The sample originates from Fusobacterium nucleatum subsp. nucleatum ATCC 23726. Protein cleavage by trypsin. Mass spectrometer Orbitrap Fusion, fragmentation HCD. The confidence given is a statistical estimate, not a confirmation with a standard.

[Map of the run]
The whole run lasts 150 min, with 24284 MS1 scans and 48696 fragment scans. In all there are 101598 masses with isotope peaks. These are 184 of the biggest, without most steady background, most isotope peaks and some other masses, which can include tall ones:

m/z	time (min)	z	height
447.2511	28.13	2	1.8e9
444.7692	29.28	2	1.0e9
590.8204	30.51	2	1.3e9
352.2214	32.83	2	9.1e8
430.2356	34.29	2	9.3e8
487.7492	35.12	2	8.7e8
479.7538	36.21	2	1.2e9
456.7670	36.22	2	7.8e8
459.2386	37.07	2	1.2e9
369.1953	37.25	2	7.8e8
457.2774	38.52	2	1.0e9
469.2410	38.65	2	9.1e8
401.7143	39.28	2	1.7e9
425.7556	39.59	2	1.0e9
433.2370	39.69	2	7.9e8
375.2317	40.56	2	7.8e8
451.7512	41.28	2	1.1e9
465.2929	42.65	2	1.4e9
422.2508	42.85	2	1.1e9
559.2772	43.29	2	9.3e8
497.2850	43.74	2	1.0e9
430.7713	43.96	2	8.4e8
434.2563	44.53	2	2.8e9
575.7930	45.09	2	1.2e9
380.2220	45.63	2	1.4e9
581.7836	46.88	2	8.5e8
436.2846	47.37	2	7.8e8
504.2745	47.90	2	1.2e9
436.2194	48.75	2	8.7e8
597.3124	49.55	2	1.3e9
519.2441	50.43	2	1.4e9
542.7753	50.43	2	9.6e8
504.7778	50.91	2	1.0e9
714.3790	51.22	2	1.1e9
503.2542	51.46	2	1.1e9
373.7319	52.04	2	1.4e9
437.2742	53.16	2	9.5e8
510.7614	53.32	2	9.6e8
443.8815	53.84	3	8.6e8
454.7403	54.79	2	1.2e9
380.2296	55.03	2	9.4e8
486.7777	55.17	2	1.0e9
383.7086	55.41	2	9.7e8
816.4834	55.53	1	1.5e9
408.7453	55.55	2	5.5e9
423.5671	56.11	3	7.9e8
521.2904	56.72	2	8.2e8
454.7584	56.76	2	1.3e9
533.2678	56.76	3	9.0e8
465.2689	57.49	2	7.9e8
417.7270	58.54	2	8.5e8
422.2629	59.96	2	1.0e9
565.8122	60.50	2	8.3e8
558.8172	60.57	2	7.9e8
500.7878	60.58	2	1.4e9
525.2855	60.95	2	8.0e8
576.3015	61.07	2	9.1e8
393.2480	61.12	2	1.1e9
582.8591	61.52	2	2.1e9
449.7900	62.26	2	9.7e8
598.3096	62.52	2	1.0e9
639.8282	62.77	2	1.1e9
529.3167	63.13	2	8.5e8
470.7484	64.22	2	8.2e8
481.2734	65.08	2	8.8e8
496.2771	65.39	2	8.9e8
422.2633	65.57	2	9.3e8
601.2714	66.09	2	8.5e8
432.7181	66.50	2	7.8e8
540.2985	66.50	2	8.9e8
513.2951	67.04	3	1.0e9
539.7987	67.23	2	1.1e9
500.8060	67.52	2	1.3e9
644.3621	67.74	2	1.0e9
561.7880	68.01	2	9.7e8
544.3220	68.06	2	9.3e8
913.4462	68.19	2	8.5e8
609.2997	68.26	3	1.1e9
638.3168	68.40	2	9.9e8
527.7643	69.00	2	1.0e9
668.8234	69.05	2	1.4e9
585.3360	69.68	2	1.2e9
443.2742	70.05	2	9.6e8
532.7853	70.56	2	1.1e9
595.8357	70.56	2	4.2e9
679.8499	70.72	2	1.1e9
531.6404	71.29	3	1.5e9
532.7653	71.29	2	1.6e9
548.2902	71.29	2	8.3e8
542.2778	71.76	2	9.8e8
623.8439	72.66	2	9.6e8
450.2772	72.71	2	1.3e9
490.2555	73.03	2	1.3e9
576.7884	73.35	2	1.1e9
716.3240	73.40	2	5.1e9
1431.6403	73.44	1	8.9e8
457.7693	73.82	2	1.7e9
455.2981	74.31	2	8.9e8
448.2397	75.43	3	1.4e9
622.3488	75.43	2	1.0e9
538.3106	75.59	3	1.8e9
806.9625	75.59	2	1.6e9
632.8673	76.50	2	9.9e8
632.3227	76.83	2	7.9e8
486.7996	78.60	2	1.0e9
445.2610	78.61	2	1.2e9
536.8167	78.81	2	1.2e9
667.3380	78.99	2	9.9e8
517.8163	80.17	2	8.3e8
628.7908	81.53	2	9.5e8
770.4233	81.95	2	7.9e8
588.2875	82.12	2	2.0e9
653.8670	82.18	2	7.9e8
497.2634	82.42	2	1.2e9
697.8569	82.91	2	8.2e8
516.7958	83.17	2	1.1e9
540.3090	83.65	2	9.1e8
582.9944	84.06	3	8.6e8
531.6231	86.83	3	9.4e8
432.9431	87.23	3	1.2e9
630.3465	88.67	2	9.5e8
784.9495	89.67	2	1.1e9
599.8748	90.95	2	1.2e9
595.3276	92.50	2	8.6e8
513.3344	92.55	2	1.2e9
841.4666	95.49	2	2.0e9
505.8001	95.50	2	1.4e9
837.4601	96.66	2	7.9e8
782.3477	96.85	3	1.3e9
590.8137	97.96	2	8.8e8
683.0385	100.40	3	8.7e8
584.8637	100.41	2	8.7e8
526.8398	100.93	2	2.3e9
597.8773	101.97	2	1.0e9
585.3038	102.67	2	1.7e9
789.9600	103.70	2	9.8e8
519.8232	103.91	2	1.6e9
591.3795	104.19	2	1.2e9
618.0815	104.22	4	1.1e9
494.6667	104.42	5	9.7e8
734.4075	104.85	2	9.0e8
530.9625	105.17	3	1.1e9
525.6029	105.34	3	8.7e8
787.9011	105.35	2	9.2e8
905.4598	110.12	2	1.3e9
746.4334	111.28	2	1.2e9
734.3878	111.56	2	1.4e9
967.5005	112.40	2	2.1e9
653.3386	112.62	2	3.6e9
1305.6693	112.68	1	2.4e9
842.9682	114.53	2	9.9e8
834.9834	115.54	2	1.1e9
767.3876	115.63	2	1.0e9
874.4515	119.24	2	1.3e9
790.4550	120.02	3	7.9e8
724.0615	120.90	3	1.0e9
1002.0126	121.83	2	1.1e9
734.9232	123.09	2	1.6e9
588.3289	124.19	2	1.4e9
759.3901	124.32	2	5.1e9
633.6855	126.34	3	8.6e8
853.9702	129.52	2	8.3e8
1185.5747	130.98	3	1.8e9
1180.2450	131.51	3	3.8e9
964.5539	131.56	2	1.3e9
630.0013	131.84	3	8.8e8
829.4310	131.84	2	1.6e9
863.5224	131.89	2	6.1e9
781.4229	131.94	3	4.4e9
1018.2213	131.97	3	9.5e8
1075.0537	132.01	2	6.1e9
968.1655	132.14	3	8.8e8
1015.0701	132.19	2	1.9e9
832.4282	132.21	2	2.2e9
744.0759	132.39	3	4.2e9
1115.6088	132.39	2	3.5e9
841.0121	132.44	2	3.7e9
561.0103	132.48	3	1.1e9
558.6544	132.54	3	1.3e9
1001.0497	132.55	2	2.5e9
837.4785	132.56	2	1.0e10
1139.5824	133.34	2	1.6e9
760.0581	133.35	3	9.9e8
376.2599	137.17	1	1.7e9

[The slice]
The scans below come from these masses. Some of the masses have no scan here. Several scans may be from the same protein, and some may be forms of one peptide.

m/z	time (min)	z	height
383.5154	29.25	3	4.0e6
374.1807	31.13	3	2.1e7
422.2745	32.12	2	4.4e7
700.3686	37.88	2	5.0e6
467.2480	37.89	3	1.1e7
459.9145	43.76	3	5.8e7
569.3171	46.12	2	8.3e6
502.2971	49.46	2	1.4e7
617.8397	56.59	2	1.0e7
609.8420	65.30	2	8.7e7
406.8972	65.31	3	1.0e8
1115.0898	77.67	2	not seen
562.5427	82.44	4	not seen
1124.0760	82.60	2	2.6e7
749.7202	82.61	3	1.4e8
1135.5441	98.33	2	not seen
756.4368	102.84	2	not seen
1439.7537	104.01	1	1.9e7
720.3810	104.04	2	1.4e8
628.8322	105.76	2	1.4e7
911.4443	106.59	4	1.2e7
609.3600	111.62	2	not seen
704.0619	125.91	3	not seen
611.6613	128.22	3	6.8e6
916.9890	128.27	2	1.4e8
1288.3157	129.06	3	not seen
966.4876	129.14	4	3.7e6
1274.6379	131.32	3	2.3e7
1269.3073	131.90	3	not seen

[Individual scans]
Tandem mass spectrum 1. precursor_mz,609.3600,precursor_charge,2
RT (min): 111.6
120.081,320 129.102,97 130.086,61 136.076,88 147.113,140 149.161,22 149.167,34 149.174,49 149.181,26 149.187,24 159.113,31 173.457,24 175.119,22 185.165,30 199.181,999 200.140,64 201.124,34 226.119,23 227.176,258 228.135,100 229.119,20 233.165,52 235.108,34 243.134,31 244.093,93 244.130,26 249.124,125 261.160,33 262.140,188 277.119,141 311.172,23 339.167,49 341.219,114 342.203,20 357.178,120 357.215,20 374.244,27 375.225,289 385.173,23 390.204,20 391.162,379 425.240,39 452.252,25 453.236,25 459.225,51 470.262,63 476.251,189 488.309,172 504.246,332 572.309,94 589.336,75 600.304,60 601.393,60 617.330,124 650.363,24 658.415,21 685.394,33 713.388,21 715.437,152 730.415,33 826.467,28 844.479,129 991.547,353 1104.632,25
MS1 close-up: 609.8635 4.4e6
Putative peptide: LIFENLILDK, probability 99%
Fragment matches:
- y_1+, 147.113
- y_2+, 262.140
- y_3+, 375.225
- y_4+, 488.309
- y_5+, 601.393
- y_6+, 715.437
- y_7+, 844.479
- y_8+, 991.547
- y_9+, 1104.632
- b_2+, 227.176
- b_3+, 374.244
- b_5+, 617.330
- b_6+, 730.415
- y_1-H2O+, 129.102
- y_1-NH3+, 130.086
- y_2-H2O+, 244.130
- y_3-H2O+, 357.215
- b_5-NH3+, 600.304
- b_6-NH3+, 713.388
- b_7-NH3+, 826.467
- a_2+, 199.181
- a_5+, 589.336
- int(NL-CO), 200.140
- int(LD-CO), 201.124
- int(NL), 228.135
- int(LD), 229.119
- int(IF-CO), 233.165
- int(EN), 244.093
- int(FE-CO), 249.124
- int(IF), 261.160
- int(FE), 277.119
- int(ENL-H2O), 339.167
- int(NLI), 341.219
- int(ILD), 342.203
- int(ENL), 357.178
- int(IFE), 390.204
- int(FEN), 391.162
- int(ENLI), 470.262
- int(IFEN), 504.246
- immonium F, 120.081

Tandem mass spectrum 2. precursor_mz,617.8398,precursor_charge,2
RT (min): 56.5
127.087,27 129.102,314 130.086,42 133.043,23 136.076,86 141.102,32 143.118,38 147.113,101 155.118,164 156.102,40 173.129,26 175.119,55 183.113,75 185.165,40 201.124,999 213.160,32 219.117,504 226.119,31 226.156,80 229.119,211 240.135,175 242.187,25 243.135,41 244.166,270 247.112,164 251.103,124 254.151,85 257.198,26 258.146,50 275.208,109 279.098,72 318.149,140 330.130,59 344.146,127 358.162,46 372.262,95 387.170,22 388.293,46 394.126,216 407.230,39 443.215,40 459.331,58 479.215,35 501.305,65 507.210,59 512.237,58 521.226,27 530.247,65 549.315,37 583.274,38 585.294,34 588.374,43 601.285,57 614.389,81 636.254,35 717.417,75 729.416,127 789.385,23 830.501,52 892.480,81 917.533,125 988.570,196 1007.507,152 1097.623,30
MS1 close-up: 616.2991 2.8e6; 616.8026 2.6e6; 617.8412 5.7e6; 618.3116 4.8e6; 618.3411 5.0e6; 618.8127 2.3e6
Putative peptide: M[+15.9949]VASIEEAIKK, probability 99%
Fragment matches:
- y_1+, 147.113
- y_2+, 275.208
- y_3+, 388.293
- y_4+, 459.331
- y_5+, 588.374
- y_6+, 717.417
- y_7+, 830.501
- y_8+, 917.533
- y_9+, 988.570
- b_2+, 247.112
- b_3+, 318.149
- y_1-H2O+, 129.102
- y_1-NH3+, 130.086
- y_2-H2O+, 257.198
- b_2-CH4SO+, 183.113
- b_3-CH4SO+, 254.151
- b_4-H2O+, 387.170
- a_2+, 219.117
- int(VAS-H2O), 240.135
- int(VAS), 258.146
- int(EEA), 330.130
- int(IEEA), 443.215
Probable co-eluting peptide: DIDYDIEKPK (2+), giving b_2+ 229.119, y_2+ 244.166, b_3+ 344.146, y_3+ 372.262, y_4+ 501.305, b_4+ 507.210, y_5+ 614.389, y_6+ 729.416, y_7+ 892.480, y_8+ 1007.507

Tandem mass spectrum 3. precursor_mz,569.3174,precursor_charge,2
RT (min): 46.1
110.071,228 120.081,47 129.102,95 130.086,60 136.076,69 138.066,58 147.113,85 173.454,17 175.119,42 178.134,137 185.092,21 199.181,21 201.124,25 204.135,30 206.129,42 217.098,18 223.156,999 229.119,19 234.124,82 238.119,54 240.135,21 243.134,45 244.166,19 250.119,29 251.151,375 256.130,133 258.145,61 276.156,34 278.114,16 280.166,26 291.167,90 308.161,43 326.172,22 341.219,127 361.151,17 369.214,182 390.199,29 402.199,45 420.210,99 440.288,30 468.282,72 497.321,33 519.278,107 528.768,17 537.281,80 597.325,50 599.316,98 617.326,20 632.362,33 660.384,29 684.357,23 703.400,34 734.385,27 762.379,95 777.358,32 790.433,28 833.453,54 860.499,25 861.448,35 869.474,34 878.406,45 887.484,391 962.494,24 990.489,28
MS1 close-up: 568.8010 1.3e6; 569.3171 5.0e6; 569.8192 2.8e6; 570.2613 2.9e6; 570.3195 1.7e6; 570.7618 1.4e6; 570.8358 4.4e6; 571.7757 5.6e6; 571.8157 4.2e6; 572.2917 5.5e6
Putative peptide: HIPSAIVESGK, probability 99%
Fragment matches:
- y_1+, 147.113
- y_2+, 204.135
- y_3+, 291.167
- y_4+, 420.210
- y_5+, 519.278
- y_6+, 632.362
- y_7+, 703.400
- y_8+, 790.433
- y_9+, 887.484
- b_2+, 251.151
- y_1-H2O+, 129.102
- y_1-NH3+, 130.086
- y_4-H2O+, 402.199
- y_9-H2O+, 869.474
- a_2+, 223.156
- int(PS), 185.092
- int(VE-CO), 201.124
- int(VE), 229.119
- int(PSA-H2O), 238.119
- int(PSA), 256.130
- int(IPSA), 369.214
- int(PSAIV), 468.282
- int(PSAIVE), 597.325
- immonium H, 110.071

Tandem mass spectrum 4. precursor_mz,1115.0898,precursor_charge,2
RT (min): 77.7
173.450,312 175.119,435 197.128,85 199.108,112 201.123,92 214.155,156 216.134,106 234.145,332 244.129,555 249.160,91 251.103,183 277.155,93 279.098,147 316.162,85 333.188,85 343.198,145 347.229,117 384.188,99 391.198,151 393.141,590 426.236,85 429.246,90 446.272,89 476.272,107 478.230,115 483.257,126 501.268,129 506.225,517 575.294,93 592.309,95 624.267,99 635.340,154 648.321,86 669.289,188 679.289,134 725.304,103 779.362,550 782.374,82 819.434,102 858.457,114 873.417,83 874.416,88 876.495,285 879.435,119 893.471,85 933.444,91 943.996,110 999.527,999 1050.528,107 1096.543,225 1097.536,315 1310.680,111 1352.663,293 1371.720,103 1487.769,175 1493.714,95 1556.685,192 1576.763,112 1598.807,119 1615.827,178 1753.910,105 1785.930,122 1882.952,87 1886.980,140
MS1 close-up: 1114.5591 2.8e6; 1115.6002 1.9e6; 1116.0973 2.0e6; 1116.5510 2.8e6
Putative peptide: SGVVTGIQSSGLREPLGDEISK, probability 99%
Fragment matches:
- y_2+, 234.145
- y_3+, 347.229
- y_4+, 476.272
- y_6+, 648.321
- y_8+, 858.457
- y_14+, 1487.769
- y_15+, 1615.827
- y_17+, 1785.930
- y_17++, 893.471
- y_18+, 1886.980
- y_18++, 943.996
- b_3+, 244.129
- b_4+, 343.198
- b_6+, 501.268
- b_14+, 1371.720
- b_18+, 1753.910
- b_19+, 1882.952
- y_15-NH3+, 1598.807
- b_5-H2O+, 426.236
- b_6-H2O+, 483.257
- a_3+, 216.134

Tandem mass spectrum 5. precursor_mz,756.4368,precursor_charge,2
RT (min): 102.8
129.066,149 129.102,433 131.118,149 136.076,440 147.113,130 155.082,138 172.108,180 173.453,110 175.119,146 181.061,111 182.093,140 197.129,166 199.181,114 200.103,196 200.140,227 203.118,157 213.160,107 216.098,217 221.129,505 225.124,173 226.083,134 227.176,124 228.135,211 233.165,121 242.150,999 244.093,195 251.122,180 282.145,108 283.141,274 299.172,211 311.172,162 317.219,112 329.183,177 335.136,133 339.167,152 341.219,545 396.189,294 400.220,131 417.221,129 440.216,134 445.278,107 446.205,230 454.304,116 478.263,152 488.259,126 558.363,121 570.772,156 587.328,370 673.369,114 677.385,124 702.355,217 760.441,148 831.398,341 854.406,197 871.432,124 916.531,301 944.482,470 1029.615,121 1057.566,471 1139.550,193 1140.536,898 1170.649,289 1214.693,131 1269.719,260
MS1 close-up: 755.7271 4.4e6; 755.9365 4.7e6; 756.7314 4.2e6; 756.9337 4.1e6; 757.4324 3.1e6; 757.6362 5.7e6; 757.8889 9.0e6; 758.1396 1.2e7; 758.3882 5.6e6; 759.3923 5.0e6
Putative peptide: IQVILLEDVAGQGR via the M+1 peak, probability 99%
Fragment matches:
- y_1+, 175.119
- y_4+, 417.221
- y_5+, 488.259
- y_6+, 587.328
- y_7+, 702.355
- y_8+, 831.398
- y_9+, 944.482
- y_10+, 1057.566
- y_11+, 1170.649
- y_12+, 1269.719
- b_2+, 242.150
- b_3+, 341.219
- b_4+, 454.304
- b_2-NH3+, 225.124
- int(VAG), 228.135

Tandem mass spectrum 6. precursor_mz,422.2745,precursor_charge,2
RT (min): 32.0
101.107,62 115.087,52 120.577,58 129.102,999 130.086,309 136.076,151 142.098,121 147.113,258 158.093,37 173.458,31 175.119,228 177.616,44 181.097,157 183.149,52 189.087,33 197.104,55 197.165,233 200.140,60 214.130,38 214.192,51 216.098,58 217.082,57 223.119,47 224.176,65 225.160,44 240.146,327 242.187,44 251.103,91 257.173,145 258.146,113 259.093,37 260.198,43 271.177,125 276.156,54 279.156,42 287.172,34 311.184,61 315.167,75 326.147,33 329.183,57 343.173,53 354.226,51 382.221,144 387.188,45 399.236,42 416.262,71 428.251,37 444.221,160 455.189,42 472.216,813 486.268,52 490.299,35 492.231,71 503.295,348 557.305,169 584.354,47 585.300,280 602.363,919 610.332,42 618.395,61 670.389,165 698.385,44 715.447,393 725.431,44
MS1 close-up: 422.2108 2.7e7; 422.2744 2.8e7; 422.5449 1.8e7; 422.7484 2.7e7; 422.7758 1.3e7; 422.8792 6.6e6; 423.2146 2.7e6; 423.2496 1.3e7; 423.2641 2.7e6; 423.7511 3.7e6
Putative peptide: KIVSGAIR, probability 99%
Fragment matches:
- y_1+, 175.119
- y_4+, 416.262
- y_5+, 503.295
- y_6+, 602.363
- y_7+, 715.447
- b_2+, 242.187
- y_1-NH3+, 158.093
- y_2-NH3+, 271.177
- y_4-NH3+, 399.236
- y_5-NH3+, 486.268
- y_6-H2O+, 584.354
- b_2-H2O+, 224.176
- b_2-NH3+, 225.160
- a_1+, 101.107
- a_2+, 214.192
- int(SGA), 216.098
- int(VSGA), 315.167
- int(SGAI), 329.183

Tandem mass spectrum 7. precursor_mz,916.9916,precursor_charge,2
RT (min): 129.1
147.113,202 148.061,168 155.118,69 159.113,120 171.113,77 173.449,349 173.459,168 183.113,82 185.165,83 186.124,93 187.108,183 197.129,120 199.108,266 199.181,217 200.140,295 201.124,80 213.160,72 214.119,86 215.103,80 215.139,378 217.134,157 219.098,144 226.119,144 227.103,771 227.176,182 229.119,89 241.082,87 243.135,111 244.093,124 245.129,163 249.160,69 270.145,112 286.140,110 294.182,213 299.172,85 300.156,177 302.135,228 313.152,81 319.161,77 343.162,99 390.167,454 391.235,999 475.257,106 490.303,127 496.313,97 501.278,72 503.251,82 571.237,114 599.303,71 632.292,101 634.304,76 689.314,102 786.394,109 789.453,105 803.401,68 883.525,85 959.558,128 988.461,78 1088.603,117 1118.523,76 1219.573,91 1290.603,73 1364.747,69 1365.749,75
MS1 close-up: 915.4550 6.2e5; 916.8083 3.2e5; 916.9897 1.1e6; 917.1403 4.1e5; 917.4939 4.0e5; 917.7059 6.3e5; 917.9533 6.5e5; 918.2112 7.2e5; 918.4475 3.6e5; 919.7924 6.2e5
Putative peptide: EIPEYLEGIGELVPFK, probability 99%
Fragment matches:
- y_1+, 147.113
- y_2+, 294.182
- y_3+, 391.235
- y_4+, 490.303
- y_7+, 789.453
- y_9+, 959.558
- y_10+, 1088.603
- y_12+, 1364.747
- b_2+, 243.135
- b_5+, 632.292
- a_2+, 215.139
- int(LEG), 300.156
- int(PEY), 390.167
- int(IPEY), 503.251
- int(PEYLEG), 689.314
- y_12+ iso1, 1365.749

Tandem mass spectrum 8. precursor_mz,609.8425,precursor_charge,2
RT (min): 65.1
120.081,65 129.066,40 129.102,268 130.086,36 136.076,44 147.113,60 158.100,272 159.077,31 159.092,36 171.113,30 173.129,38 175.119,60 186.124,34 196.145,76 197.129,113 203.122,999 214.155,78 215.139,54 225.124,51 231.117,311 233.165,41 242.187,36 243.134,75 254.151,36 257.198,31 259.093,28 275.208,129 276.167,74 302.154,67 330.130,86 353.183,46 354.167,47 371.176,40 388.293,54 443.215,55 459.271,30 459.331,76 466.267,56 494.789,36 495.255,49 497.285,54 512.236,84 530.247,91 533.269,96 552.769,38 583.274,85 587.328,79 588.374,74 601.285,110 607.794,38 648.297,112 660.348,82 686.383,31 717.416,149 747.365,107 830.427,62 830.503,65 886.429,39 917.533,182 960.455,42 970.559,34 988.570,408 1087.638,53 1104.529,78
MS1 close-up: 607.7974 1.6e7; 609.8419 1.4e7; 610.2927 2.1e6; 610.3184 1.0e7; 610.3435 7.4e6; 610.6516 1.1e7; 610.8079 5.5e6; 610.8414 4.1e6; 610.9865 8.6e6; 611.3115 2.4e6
Against scan 2, the neutral mass is about 15.99 Da lighter. The peaks in common include scan 2's y_2+, y_3+, y_4+, y_5+, y_6+, y_7+, y_8+ and y_9+. Shifted by that mass: scan 2's b_2+ to 231.117, b_3+ to 302.154.
Putative peptide: MVASIEEAIKK, probability 99%
Fragment matches:
- y_1+, 147.113
- y_2+, 275.208
- y_3+, 388.293
- y_4+, 459.331
- y_5+, 588.374
- y_6+, 717.416
- y_7+, 830.503
- y_8+, 917.533
- y_8++, 459.271
- y_9+, 988.570
- y_9++, 494.789
- y_10+, 1087.638
- b_2+, 231.117
- b_3+, 302.154
- y_1-H2O+, 129.102
- y_1-NH3+, 130.086
- y_2-H2O+, 257.198
- y_9-H2O+, 970.559
- b_4-H2O+, 371.176
- a_2+, 203.122
- int(AS), 159.077
- int(VA), 171.113
- int(IE-CO), 215.139
- int(IE-H2O), 225.124
- int(IK), 242.187
- int(IE), 243.134
- int(EE), 259.093
- int(EEA), 330.130
- int(IEEA), 443.215

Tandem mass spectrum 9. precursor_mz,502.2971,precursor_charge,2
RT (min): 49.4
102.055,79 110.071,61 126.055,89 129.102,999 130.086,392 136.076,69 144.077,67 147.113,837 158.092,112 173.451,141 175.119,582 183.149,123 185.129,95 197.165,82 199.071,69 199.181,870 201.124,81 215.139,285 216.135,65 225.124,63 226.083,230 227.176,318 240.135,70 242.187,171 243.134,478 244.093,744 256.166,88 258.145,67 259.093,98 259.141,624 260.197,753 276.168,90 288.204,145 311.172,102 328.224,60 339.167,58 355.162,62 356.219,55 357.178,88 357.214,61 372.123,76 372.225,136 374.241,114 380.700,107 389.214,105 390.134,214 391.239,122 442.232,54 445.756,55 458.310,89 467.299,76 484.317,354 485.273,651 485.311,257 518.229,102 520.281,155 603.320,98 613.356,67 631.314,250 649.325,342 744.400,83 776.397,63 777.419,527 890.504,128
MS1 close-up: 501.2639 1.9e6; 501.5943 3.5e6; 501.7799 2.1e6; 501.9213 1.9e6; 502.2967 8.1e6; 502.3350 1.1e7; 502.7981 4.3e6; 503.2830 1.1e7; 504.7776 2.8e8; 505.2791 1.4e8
Putative peptide: LLKEEMIK, probability 99%
Fragment matches:
- y_1+, 147.113
- y_2+, 260.197
- y_3+, 391.239
- y_4+, 520.281
- y_5+, 649.325
- y_6+, 777.419
- y_6++, 389.214
- y_7+, 890.504
- y_7++, 445.756
- b_2+, 227.176
- b_4+, 484.317
- b_5+, 613.356
- b_6+, 744.400
- y_1-H2O+, 129.102
- y_1-NH3+, 130.086
- y_2-H2O+, 242.187
- y_5-H2O+, 631.314
- y_6-NH3++, 380.700
- a_2+, 199.181
- int(EEM-H2O), 372.123
- int(EEM), 390.134
- int(KEEM), 518.229
- immonium E, 102.055

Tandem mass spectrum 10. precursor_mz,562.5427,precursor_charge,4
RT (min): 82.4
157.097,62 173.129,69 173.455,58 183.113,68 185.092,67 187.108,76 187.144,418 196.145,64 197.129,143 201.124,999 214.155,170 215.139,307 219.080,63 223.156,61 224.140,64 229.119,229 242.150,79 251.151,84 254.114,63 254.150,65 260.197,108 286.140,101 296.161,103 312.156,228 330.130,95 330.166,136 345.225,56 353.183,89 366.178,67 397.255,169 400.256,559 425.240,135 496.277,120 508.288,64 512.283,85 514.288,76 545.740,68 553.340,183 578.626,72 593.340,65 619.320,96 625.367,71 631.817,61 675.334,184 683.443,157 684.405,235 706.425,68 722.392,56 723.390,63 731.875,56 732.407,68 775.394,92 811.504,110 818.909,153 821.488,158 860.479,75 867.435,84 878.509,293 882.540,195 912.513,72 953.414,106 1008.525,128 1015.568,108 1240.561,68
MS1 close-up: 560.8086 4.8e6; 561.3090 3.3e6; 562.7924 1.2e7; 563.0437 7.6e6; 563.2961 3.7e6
Putative peptide: DLTLAPSSLSSC[+57.0215]HGPVIDHIK, probability 99%
Fragment matches:
- y_2+, 260.197
- y_3+, 397.255
- y_4+, 512.283
- y_5+, 625.367
- y_6+++, 242.150
- y_7+, 821.488
- y_8+, 878.509
- y_9+, 1015.568
- y_9++, 508.288
- y_11++, 631.817
- y_12++, 675.334
- y_13++, 731.875
- y_14++, 775.394
- y_15++, 818.909
- y_16++, 867.435
- y_16+++, 578.626
- b_2+, 229.119
- b_3+, 330.166
- b_5+, 514.288
- y_6-H2O+, 706.425
- b_3-H2O+, 312.156
- b_4-H2O+, 425.240
- b_5-H2O+, 496.277
- a_2+, 201.124
- int(PS-CO), 157.097
- int(PS), 185.092
- int(LT-CO), 187.144
- int(PV), 197.129
- int(LT), 215.139
- int(HI-CO), 223.156
- int(HI), 251.151
- int(GPV), 254.150
- int(IDH), 366.178

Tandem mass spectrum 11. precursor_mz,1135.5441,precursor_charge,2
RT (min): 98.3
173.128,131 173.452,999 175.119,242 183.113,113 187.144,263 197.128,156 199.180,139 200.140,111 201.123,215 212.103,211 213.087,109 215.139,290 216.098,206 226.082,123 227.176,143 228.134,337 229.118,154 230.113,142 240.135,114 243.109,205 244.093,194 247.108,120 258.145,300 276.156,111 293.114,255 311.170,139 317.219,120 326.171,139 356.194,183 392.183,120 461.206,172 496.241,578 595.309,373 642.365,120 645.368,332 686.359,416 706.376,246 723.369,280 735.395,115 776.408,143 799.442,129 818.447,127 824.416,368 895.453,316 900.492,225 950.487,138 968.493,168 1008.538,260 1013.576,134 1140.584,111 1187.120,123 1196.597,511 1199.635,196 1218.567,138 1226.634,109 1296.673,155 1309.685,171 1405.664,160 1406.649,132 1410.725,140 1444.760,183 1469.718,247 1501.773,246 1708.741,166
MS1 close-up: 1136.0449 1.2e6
Putative peptide: INQTEC[+57.0215]NTLGMLATQVGYEK, probability 99%
Fragment matches:
- y_2+, 276.156
- y_4+, 496.241
- y_5+, 595.309
- y_6+, 723.369
- y_7+, 824.416
- y_8+, 895.453
- y_9+, 1008.538
- y_11+, 1196.597
- y_12+, 1309.685
- y_13+, 1410.725
- b_2+, 228.134
- b_3+, 356.194
- y_2-H2O+, 258.145
- a_2+, 200.140

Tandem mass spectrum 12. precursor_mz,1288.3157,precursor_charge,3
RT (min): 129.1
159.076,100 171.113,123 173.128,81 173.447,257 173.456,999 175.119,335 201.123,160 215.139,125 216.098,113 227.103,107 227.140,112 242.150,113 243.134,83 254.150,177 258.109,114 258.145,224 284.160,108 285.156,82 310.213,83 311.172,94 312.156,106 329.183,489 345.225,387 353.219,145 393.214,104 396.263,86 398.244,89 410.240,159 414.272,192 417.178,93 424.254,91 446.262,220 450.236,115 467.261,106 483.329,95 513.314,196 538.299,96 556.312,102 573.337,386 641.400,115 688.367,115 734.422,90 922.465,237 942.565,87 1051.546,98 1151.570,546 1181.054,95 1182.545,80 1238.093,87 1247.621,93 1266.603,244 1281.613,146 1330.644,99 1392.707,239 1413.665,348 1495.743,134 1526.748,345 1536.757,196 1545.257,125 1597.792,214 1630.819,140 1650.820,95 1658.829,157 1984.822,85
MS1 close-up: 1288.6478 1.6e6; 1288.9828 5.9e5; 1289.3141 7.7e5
Putative peptide: ASLGLGGITSQLVSLH[+57.0215]EEGLMDALFDTQSFDLDAVR, probability 35%
Fragment matches:
- y_1+, 175.119
- y_3+, 345.225
- y_5+, 573.337
- y_6+, 688.367
- y_8+, 922.465
- y_10+, 1151.570
- y_11+, 1266.603
- y_12+, 1413.665
- y_13+, 1526.748
- y_14+, 1597.792
- b_2+, 159.076
- b_4+, 329.183
- b_7+, 556.312
- b_3-H2O+, 254.150
- b_4-H2O+, 311.172
- b_5-H2O+, 424.254
- b_7-H2O+, 538.299
- int(LG), 171.113
- int(SL-CO), 173.128
- int(SL), 201.123
- int(IT), 215.139
- int(SQ), 216.098
- int(QL), 242.150
- int(SLG), 258.145
- int(GLGG), 285.156
- int(GLMD), 417.178

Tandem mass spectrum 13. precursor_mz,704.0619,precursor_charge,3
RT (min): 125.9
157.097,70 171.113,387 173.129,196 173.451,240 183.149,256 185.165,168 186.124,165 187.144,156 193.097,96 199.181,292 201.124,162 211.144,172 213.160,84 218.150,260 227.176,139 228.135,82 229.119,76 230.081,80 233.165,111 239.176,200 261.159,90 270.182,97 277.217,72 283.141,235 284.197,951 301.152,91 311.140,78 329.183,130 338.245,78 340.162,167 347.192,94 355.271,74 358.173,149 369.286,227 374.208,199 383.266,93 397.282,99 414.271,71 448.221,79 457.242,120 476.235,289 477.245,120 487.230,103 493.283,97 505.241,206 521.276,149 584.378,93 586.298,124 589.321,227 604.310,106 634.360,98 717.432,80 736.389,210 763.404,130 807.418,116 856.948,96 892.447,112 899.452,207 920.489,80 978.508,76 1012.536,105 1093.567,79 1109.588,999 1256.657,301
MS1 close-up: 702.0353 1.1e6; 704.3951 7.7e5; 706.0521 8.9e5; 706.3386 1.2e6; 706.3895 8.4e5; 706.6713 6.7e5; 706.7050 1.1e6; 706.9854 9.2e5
Putative peptide: IGLIVGN[+0.9840]GKFPLYFIEEAK via the M+1 peak, probability 90%
Fragment matches:
- y_2+, 218.150
- y_3+, 347.192
- y_4+, 476.235
- y_5+, 589.321
- y_6+, 736.389
- y_7+, 899.452
- y_8+, 1012.536
- y_9+, 1109.588
- y_10+, 1256.657
- y_14++, 807.418
- y_15++, 856.948
- b_2+, 171.113
- b_3+, 284.197
- b_4+, 397.282
- y_2-NH3+, 201.124
- y_3-H2O+, 329.183
- a_4+, 369.286
- int(VG), 157.097
- int(PL-CO), 183.149
- int(IV-CO), 185.165
- int(GK), 186.124
- int(LI-CO), 199.181
- int(PL), 211.144
- int(IV), 213.160
- int(LI), 227.176
- int(FI-CO), 233.165
- int(FI), 261.159
- int(IVG), 270.182
- int(N[+0.9840]GK), 301.152
- int(YF), 311.140
- int(GN[+0.9840]GK), 358.173
- int(PLY), 374.208
- int(GLIV), 383.266
- int(N[+0.9840]GKF), 448.221
- int(FPLY), 521.276
- int(PLYFI), 634.360
- int(PLYFIE), 763.404

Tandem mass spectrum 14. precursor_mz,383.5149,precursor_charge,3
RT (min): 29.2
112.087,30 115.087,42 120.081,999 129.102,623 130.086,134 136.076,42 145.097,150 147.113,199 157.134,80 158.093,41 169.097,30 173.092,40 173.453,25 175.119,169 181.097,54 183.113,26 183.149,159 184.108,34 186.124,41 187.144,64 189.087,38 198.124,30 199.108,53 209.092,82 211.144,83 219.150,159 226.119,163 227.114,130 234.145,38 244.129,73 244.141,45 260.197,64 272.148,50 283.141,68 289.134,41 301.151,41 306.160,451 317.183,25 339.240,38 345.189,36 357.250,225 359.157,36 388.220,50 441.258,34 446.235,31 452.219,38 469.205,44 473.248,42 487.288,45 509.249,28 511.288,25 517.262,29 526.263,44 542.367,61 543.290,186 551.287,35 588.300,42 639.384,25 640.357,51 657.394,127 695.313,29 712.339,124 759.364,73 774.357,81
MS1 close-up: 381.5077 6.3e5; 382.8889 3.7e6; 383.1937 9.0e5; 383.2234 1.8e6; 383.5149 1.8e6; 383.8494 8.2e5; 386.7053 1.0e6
Putative peptide: MSRPQQDMR, probability 90%
Fragment matches:
- y_1+, 175.119
- y_2+, 306.160
- y_6+, 774.357
- y_8++, 509.249
- y_1-NH3+, 158.093
- y_2-NH3+, 289.134
- immonium R-NH3, 112.087

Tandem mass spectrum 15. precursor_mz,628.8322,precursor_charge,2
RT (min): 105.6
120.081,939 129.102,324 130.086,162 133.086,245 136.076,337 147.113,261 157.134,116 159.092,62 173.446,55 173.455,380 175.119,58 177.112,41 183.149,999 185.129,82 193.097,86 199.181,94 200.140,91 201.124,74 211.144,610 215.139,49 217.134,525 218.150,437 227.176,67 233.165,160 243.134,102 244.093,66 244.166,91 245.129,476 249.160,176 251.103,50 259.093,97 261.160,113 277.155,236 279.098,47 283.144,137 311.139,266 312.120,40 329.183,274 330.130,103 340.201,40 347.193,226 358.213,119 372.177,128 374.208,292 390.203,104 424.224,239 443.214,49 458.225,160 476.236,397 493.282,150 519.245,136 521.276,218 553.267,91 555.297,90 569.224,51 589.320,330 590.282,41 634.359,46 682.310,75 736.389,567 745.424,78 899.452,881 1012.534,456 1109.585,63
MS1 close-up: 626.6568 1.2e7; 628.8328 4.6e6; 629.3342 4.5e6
Putative peptide: FPLYFIEEAK, probability 99%
Fragment matches:
- y_1+, 147.113
- y_2+, 218.150
- y_3+, 347.193
- y_4+, 476.236
- y_5+, 589.320
- y_6+, 736.389
- y_7+, 899.452
- y_8+, 1012.534
- y_9+, 1109.585
- y_9++, 555.297
- b_2+, 245.129
- b_3+, 358.213
- b_4+, 521.276
- y_1-H2O+, 129.102
- y_1-NH3+, 130.086
- y_2-H2O+, 200.140
- y_2-NH3+, 201.124
- y_3-H2O+, 329.183
- y_4-H2O+, 458.225
- b_3-H2O+, 340.201
- a_2+, 217.134
- a_4+, 493.282
- int(PL-CO), 183.149
- int(PL), 211.144
- int(IE-CO), 215.139
- int(FI-CO), 233.165
- int(IE), 243.134
- int(LY-CO), 249.160
- int(EE), 259.093
- int(FI), 261.160
- int(LY), 277.155
- int(YF-CO), 283.144
- int(YF), 311.139
- int(EEA-H2O), 312.120
- int(EEA), 330.130
- int(IEE), 372.177
- int(PLY), 374.208
- int(FIE), 390.203
- int(LYF), 424.224
- int(IEEA), 443.214
- int(FIEE), 519.245
- int(YFIE), 553.267
- int(PLYFI), 634.359
- immonium F, 120.081
- immonium Y, 136.076

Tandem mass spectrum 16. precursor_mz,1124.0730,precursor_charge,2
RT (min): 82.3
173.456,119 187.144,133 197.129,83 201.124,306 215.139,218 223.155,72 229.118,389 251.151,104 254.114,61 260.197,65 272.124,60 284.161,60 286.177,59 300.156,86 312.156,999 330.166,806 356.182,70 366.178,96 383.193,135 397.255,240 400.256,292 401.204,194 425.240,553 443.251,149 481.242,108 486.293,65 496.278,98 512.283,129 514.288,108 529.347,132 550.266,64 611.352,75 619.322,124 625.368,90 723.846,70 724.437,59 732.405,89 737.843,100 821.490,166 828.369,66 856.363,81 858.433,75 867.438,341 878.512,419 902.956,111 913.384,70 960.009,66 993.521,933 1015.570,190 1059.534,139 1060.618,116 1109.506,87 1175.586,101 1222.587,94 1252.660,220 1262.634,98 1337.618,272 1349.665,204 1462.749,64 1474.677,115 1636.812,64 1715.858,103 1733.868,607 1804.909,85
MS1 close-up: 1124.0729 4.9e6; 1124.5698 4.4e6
The same neutral mass as scan 10, in a different charge state and at about the same time. Shared peaks include scan 10's y_2+, y_3+, y_4+, y_5+, y_7+, y_8+, y_9+ and y_16++.
Putative peptide: DLTLAPSSLSSC[+57.0215]HGPVIDHIK, probability 99%
Fragment matches:
- y_2+, 260.197
- y_3+, 397.255
- y_4+, 512.283
- y_5+, 625.368
- y_6+, 724.437
- y_7+, 821.490
- y_8+, 878.512
- y_9+, 1015.570
- y_11+, 1262.634
- y_12+, 1349.665
- y_13+, 1462.749
- y_15+, 1636.812
- y_16+, 1733.868
- y_16++, 867.438
- y_17+, 1804.909
- y_17++, 902.956
- b_2+, 229.118
- b_3+, 330.166
- b_4+, 443.251
- b_5+, 514.288
- y_16-H2O+, 1715.858
- y_16-H2O++, 858.433
- b_3-H2O+, 312.156
- b_4-H2O+, 425.240
- b_5-H2O+, 496.278
- a_2+, 201.124
- a_5+, 486.293
- int(LT-CO), 187.144
- int(PV), 197.129
- int(LT), 215.139
- int(HI-CO), 223.155
- int(HI), 251.151
- int(PSS-H2O), 254.114
- int(PSS), 272.124
- int(TLA), 286.177
- int(IDH), 366.178

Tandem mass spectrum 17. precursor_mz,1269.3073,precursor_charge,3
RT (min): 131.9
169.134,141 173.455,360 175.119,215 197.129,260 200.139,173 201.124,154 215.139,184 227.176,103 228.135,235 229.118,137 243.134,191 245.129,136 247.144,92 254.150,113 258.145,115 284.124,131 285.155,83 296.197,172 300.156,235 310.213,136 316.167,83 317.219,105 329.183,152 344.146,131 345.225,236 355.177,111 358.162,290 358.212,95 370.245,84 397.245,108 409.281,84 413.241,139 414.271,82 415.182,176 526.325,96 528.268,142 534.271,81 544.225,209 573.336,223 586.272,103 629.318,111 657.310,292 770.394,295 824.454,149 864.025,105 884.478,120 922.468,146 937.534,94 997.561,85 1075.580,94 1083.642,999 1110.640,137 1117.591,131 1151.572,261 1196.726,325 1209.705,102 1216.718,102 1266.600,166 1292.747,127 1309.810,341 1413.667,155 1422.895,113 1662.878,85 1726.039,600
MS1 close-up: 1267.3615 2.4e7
Putative peptide: ASLGLGGITSQLVSLHEEGLMDALFDTQSFDLDAVR, probability 60%
Fragment matches:
- y_1+, 175.119
- y_3+, 345.225
- y_5+, 573.336
- y_8+, 922.468
- y_10+, 1151.572
- y_11+, 1266.600
- y_12+, 1413.667
- b_4+, 329.183
- b_3-H2O+, 254.150

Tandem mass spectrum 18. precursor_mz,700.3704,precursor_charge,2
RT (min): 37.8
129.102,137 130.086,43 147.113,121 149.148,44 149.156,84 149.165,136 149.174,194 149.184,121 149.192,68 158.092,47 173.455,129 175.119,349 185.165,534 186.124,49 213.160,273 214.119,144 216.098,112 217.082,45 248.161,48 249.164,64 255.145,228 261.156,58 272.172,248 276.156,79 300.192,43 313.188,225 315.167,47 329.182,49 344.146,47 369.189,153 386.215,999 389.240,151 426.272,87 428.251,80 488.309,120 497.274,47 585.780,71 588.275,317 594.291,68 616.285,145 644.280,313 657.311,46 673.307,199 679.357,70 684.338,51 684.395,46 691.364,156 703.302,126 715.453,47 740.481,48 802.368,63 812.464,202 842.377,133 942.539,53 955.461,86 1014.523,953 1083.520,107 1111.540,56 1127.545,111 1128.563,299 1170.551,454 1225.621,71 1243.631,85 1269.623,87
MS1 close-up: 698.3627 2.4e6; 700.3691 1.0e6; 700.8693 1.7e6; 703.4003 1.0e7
Putative peptide: IVSGAIRDSDNPR, probability 99%
Fragment matches:
- y_1+, 175.119
- y_2+, 272.172
- y_3+, 386.215
- y_5+, 588.275
- y_6+, 703.302
- y_11++, 594.291
- b_2+, 213.160
- b_3+, 300.192
- b_5+, 428.251
- b_8+, 812.464
- b_10+, 1014.523
- b_11+, 1128.563
- b_12+, 1225.621
- y_1-NH3+, 158.092
- y_2-NH3+, 255.145
- y_3-NH3+, 369.189
- y_7-NH3+, 842.377
- y_8-NH3+, 955.461
- y_10-NH3+, 1083.520
- y_11-NH3+, 1170.551
- y_11-NH3++, 585.780
- y_12-NH3+, 1269.623
- b_11-NH3+, 1111.540
- a_2+, 185.165
- prec-H2O++, 691.364
- int(SGA), 216.098
- int(VSGA), 315.167
- int(SGAI), 329.182

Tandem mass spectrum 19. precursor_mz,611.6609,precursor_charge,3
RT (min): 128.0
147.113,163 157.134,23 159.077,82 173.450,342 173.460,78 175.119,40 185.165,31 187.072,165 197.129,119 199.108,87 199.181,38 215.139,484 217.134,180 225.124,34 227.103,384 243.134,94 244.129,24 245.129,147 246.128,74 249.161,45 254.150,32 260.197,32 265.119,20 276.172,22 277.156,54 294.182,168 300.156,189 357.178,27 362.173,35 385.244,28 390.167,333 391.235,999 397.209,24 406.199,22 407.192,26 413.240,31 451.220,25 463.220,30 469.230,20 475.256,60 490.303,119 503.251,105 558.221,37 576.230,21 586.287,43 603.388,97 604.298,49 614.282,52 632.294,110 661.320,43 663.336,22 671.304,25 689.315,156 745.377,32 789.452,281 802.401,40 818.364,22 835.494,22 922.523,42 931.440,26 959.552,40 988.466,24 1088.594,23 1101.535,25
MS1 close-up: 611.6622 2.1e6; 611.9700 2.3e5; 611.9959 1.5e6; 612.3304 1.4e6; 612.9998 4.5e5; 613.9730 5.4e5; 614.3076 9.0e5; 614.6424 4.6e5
The same neutral mass as scan 7, in a different charge state. Shared peaks include that scan's b_5+, y_1+, y_2+, y_3+, y_4+, y_7+, y_9+ and y_10+.
Putative peptide: EIPEYLEGIGELVPFK, probability 99%
Fragment matches:
- y_1+, 147.113
- y_2+, 294.182
- y_3+, 391.235
- y_4+, 490.303
- y_5+, 603.388
- y_7+, 789.452
- y_9+, 959.552
- y_10+, 1088.594
- b_2+, 243.134
- b_4+, 469.230
- b_5+, 632.294
- b_6+, 745.377
- b_8+, 931.440
- y_2-H2O+, 276.172
- y_2-NH3+, 277.156
- b_2-H2O+, 225.124
- b_4-H2O+, 451.220
- b_5-H2O+, 614.282
- a_2+, 215.139
- a_5+, 604.298
- int(EG-CO), 159.077
- int(EG), 187.072
- int(VP), 197.129
- int(PE-CO), 199.108
- int(PF-CO), 217.134
- int(PE), 227.103
- int(PF), 245.129
- int(LEG), 300.156
- int(EGIG), 357.178
- int(PEY), 390.167
- int(EYL), 406.199
- int(LEGI), 413.240
- int(YLEG), 463.220
- int(IPEY), 503.251
- int(PEYLEG), 689.315

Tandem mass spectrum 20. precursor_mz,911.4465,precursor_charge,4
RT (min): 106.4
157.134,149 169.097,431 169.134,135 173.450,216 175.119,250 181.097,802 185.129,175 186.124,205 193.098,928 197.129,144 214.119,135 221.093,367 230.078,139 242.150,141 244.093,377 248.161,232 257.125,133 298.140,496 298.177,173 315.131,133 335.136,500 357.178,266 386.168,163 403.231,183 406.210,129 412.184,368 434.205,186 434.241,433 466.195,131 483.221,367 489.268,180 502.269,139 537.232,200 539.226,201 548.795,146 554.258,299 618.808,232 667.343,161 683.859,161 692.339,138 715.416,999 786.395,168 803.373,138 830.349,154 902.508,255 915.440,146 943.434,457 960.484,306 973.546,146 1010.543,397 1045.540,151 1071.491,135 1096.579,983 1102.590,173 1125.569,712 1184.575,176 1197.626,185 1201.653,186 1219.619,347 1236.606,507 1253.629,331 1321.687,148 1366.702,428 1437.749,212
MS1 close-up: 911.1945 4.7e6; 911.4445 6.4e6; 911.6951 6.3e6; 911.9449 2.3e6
Putative peptide: no peptide assigned

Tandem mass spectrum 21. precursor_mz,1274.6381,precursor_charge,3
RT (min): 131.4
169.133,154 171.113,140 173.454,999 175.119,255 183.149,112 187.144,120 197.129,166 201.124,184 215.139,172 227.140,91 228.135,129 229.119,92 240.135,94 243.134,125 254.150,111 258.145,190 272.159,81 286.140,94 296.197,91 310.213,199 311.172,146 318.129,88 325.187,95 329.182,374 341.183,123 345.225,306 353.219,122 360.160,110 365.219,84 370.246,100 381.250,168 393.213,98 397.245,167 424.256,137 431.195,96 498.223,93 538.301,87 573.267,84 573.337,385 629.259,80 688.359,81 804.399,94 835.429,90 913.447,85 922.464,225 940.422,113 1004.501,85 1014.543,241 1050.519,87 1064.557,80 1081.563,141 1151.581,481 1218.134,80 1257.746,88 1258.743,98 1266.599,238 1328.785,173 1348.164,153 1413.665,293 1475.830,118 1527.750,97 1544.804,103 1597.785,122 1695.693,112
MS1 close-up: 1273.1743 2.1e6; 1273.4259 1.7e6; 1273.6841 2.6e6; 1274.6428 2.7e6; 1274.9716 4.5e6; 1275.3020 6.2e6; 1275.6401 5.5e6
Putative peptide: ASLGLGGITSQLVSLHEEGLM[+15.9949]DALFDTQSFDLDAVR, probability 90%
Fragment matches:
- y_1+, 175.119
- y_3+, 345.225
- y_5+, 573.337
- y_6+, 688.359
- y_7+, 835.429
- y_8+, 922.464
- y_9+, 1050.519
- y_10+, 1151.581
- y_11+, 1266.599
- y_12+, 1413.665
- y_14+, 1597.785
- b_3+, 272.159
- b_4+, 329.182
- b_3-H2O+, 254.150
- b_4-H2O+, 311.172
- b_5-H2O+, 424.256
- b_7-H2O+, 538.301
- int(GLG), 228.135
- int(SLG-H2O), 240.135
- int(SLG), 258.145
- int(DAV), 286.140

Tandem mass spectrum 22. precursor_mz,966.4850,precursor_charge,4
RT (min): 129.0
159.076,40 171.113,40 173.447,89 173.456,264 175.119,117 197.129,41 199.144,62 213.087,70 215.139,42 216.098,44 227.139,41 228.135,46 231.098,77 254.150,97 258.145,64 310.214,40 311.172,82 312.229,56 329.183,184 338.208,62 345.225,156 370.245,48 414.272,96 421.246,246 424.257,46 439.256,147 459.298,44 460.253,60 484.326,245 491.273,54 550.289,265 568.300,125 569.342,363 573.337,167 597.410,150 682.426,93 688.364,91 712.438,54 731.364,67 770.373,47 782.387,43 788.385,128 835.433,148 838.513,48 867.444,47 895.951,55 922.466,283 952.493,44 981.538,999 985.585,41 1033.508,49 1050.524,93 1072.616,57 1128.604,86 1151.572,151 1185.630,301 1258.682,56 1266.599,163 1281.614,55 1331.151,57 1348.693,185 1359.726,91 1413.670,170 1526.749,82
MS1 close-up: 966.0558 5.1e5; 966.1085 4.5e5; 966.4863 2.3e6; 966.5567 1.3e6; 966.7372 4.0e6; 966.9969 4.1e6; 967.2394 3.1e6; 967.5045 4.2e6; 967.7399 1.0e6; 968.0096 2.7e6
Putative peptide: ASLGLGGITSQLVSLH[+57.0215]EEGLMDALFDTQSFDLDAVR, probability 30%
Fragment matches:
- y_1+, 175.119
- y_3+, 345.225
- y_4+, 460.253
- y_5+, 573.337
- y_6+, 688.364
- y_7+, 835.433
- y_8+, 922.466
- y_9+, 1050.524
- y_10+, 1151.572
- y_11+, 1266.599
- y_12+, 1413.670
- y_13+, 1526.749
- b_2+, 159.076
- b_4+, 329.183
- b_3-H2O+, 254.150
- b_4-H2O+, 311.172
- b_5-H2O+, 424.257
- int(GLG), 228.135
- int(SLG), 258.145

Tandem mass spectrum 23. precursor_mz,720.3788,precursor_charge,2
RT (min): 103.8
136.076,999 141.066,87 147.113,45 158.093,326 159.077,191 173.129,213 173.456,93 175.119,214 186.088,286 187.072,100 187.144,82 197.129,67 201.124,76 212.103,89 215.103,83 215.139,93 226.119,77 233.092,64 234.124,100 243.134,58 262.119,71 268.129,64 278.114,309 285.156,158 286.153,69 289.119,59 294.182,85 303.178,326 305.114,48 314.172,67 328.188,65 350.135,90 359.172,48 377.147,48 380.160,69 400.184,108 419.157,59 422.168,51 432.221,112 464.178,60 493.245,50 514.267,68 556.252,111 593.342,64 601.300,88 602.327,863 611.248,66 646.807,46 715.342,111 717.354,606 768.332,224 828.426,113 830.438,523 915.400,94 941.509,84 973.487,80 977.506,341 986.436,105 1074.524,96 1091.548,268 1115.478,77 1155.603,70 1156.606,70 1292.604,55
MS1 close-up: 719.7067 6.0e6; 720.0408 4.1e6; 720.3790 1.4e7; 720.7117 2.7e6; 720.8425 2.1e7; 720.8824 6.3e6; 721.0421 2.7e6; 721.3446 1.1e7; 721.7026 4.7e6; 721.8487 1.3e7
Putative peptide: NAVDVIINSGYFK, probability 99%
Fragment matches:
- y_1+, 147.113
- y_2+, 294.182
- y_4+, 514.267
- y_5+, 601.300
- y_6+, 715.342
- y_7+, 828.426
- y_8+, 941.509
- y_10+, 1155.603
- b_2+, 186.088
- b_3+, 285.156
- b_4+, 400.184
- b_3-NH3+, 268.129
- a_2+, 158.093
- int(VDV), 314.172
- int(DVI), 328.188
- int(NSGY), 422.168
- immonium Y, 136.076
- y_10+ iso1, 1156.606
Probable co-eluting peptide: DAYNFLDGLEQR (2+), giving y_1+ 175.119, b_2+ 187.072, y_2+ 303.178, b_3+ 350.135, y_3+ 432.221, b_4+ 464.178, y_5+ 602.327, b_5+ 611.248, y_6+ 717.354, y_7+ 830.438, y_8+ 977.506, y_9+ 1091.548

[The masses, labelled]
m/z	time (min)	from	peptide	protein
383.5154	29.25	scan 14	MSRPQQDMR	Septum site-determining protein MinC (D5RAK5)
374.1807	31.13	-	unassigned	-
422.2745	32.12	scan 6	KIVSGAIR	citF
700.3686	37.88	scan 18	IVSGAIRDSDNPR	citF
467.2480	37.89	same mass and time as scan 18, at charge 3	IVSGAIRDSDNPR	citF
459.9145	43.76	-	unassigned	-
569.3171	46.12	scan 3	HIPSAIVESGK	hly
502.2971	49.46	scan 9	LLKEEMIK	citF
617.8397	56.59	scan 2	M[+15.9949]VASIEEAIKK	citF
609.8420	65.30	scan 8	MVASIEEAIKK	citF
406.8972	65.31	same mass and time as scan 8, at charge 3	MVASIEEAIKK	citF
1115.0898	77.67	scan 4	SGVVTGIQSSGLREPLGDEISK	citF
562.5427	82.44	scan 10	DLTLAPSSLSSC[+57.0215]HGPVIDHIK	citF
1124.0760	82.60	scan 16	DLTLAPSSLSSC[+57.0215]HGPVIDHIK	citF
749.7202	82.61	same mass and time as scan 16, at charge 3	DLTLAPSSLSSC[+57.0215]HGPVIDHIK	citF
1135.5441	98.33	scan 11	INQTEC[+57.0215]NTLGMLATQVGYEK	hly
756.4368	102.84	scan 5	IQVILLEDVAGQGR via the M+1 peak	rplI
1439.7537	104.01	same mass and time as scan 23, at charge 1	NAVDVIINSGYFK	citF
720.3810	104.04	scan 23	NAVDVIINSGYFK	citF
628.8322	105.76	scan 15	FPLYFIEEAK	Septum site-determining protein MinC (D5RAK5)
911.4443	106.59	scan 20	unassigned	-
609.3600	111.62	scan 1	LIFENLILDK	Septum site-determining protein MinC (D5RAK5)
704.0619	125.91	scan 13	IGLIVGN[+0.9840]GKFPLYFIEEAK via the M+1 peak	Septum site-determining protein MinC (D5RAK5)
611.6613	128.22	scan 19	EIPEYLEGIGELVPFK	citF
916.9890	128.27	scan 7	EIPEYLEGIGELVPFK	citF
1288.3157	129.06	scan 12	ASLGLGGITSQLVSLH[+57.0215]EEGLMDALFDTQSFDLDAVR (only a guess)	citF, if the peptide is right
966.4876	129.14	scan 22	ASLGLGGITSQLVSLH[+57.0215]EEGLMDALFDTQSFDLDAVR (only a guess)	citF, if the peptide is right
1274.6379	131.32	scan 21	ASLGLGGITSQLVSLHEEGLM[+15.9949]DALFDTQSFDLDAVR	citF
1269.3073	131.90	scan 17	ASLGLGGITSQLVSLHEEGLMDALFDTQSFDLDAVR (uncertain)	citF, if the peptide is right

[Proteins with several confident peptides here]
- Scans 1, 13, 14 and 15: 4 peptides of Septum site-determining protein MinC (HMPREF0397_0240, D5RAK5). These scans cover residues 4-22, 80-89 and 206-214 of its 267 residues.
- Scans 2, 4, 6, 7, 8, 9, 10, 16, 18, 19, 21 and 23: 9 peptides of Citrate lyase alpha chain (citF, D5RB15). These scans cover residues 11-26, 52-62, 98-140, 243-256, 263-275, 294-301 and 306-341 of its 516 residues. Scans 12, 17 and 22 may belong here too.
- Scans 3 and 11: 2 peptides of cysteine-S-conjugate beta-lyase (hly, D5RAN2). These scans cover residues 217-227 and 270-289 of its 398 residues.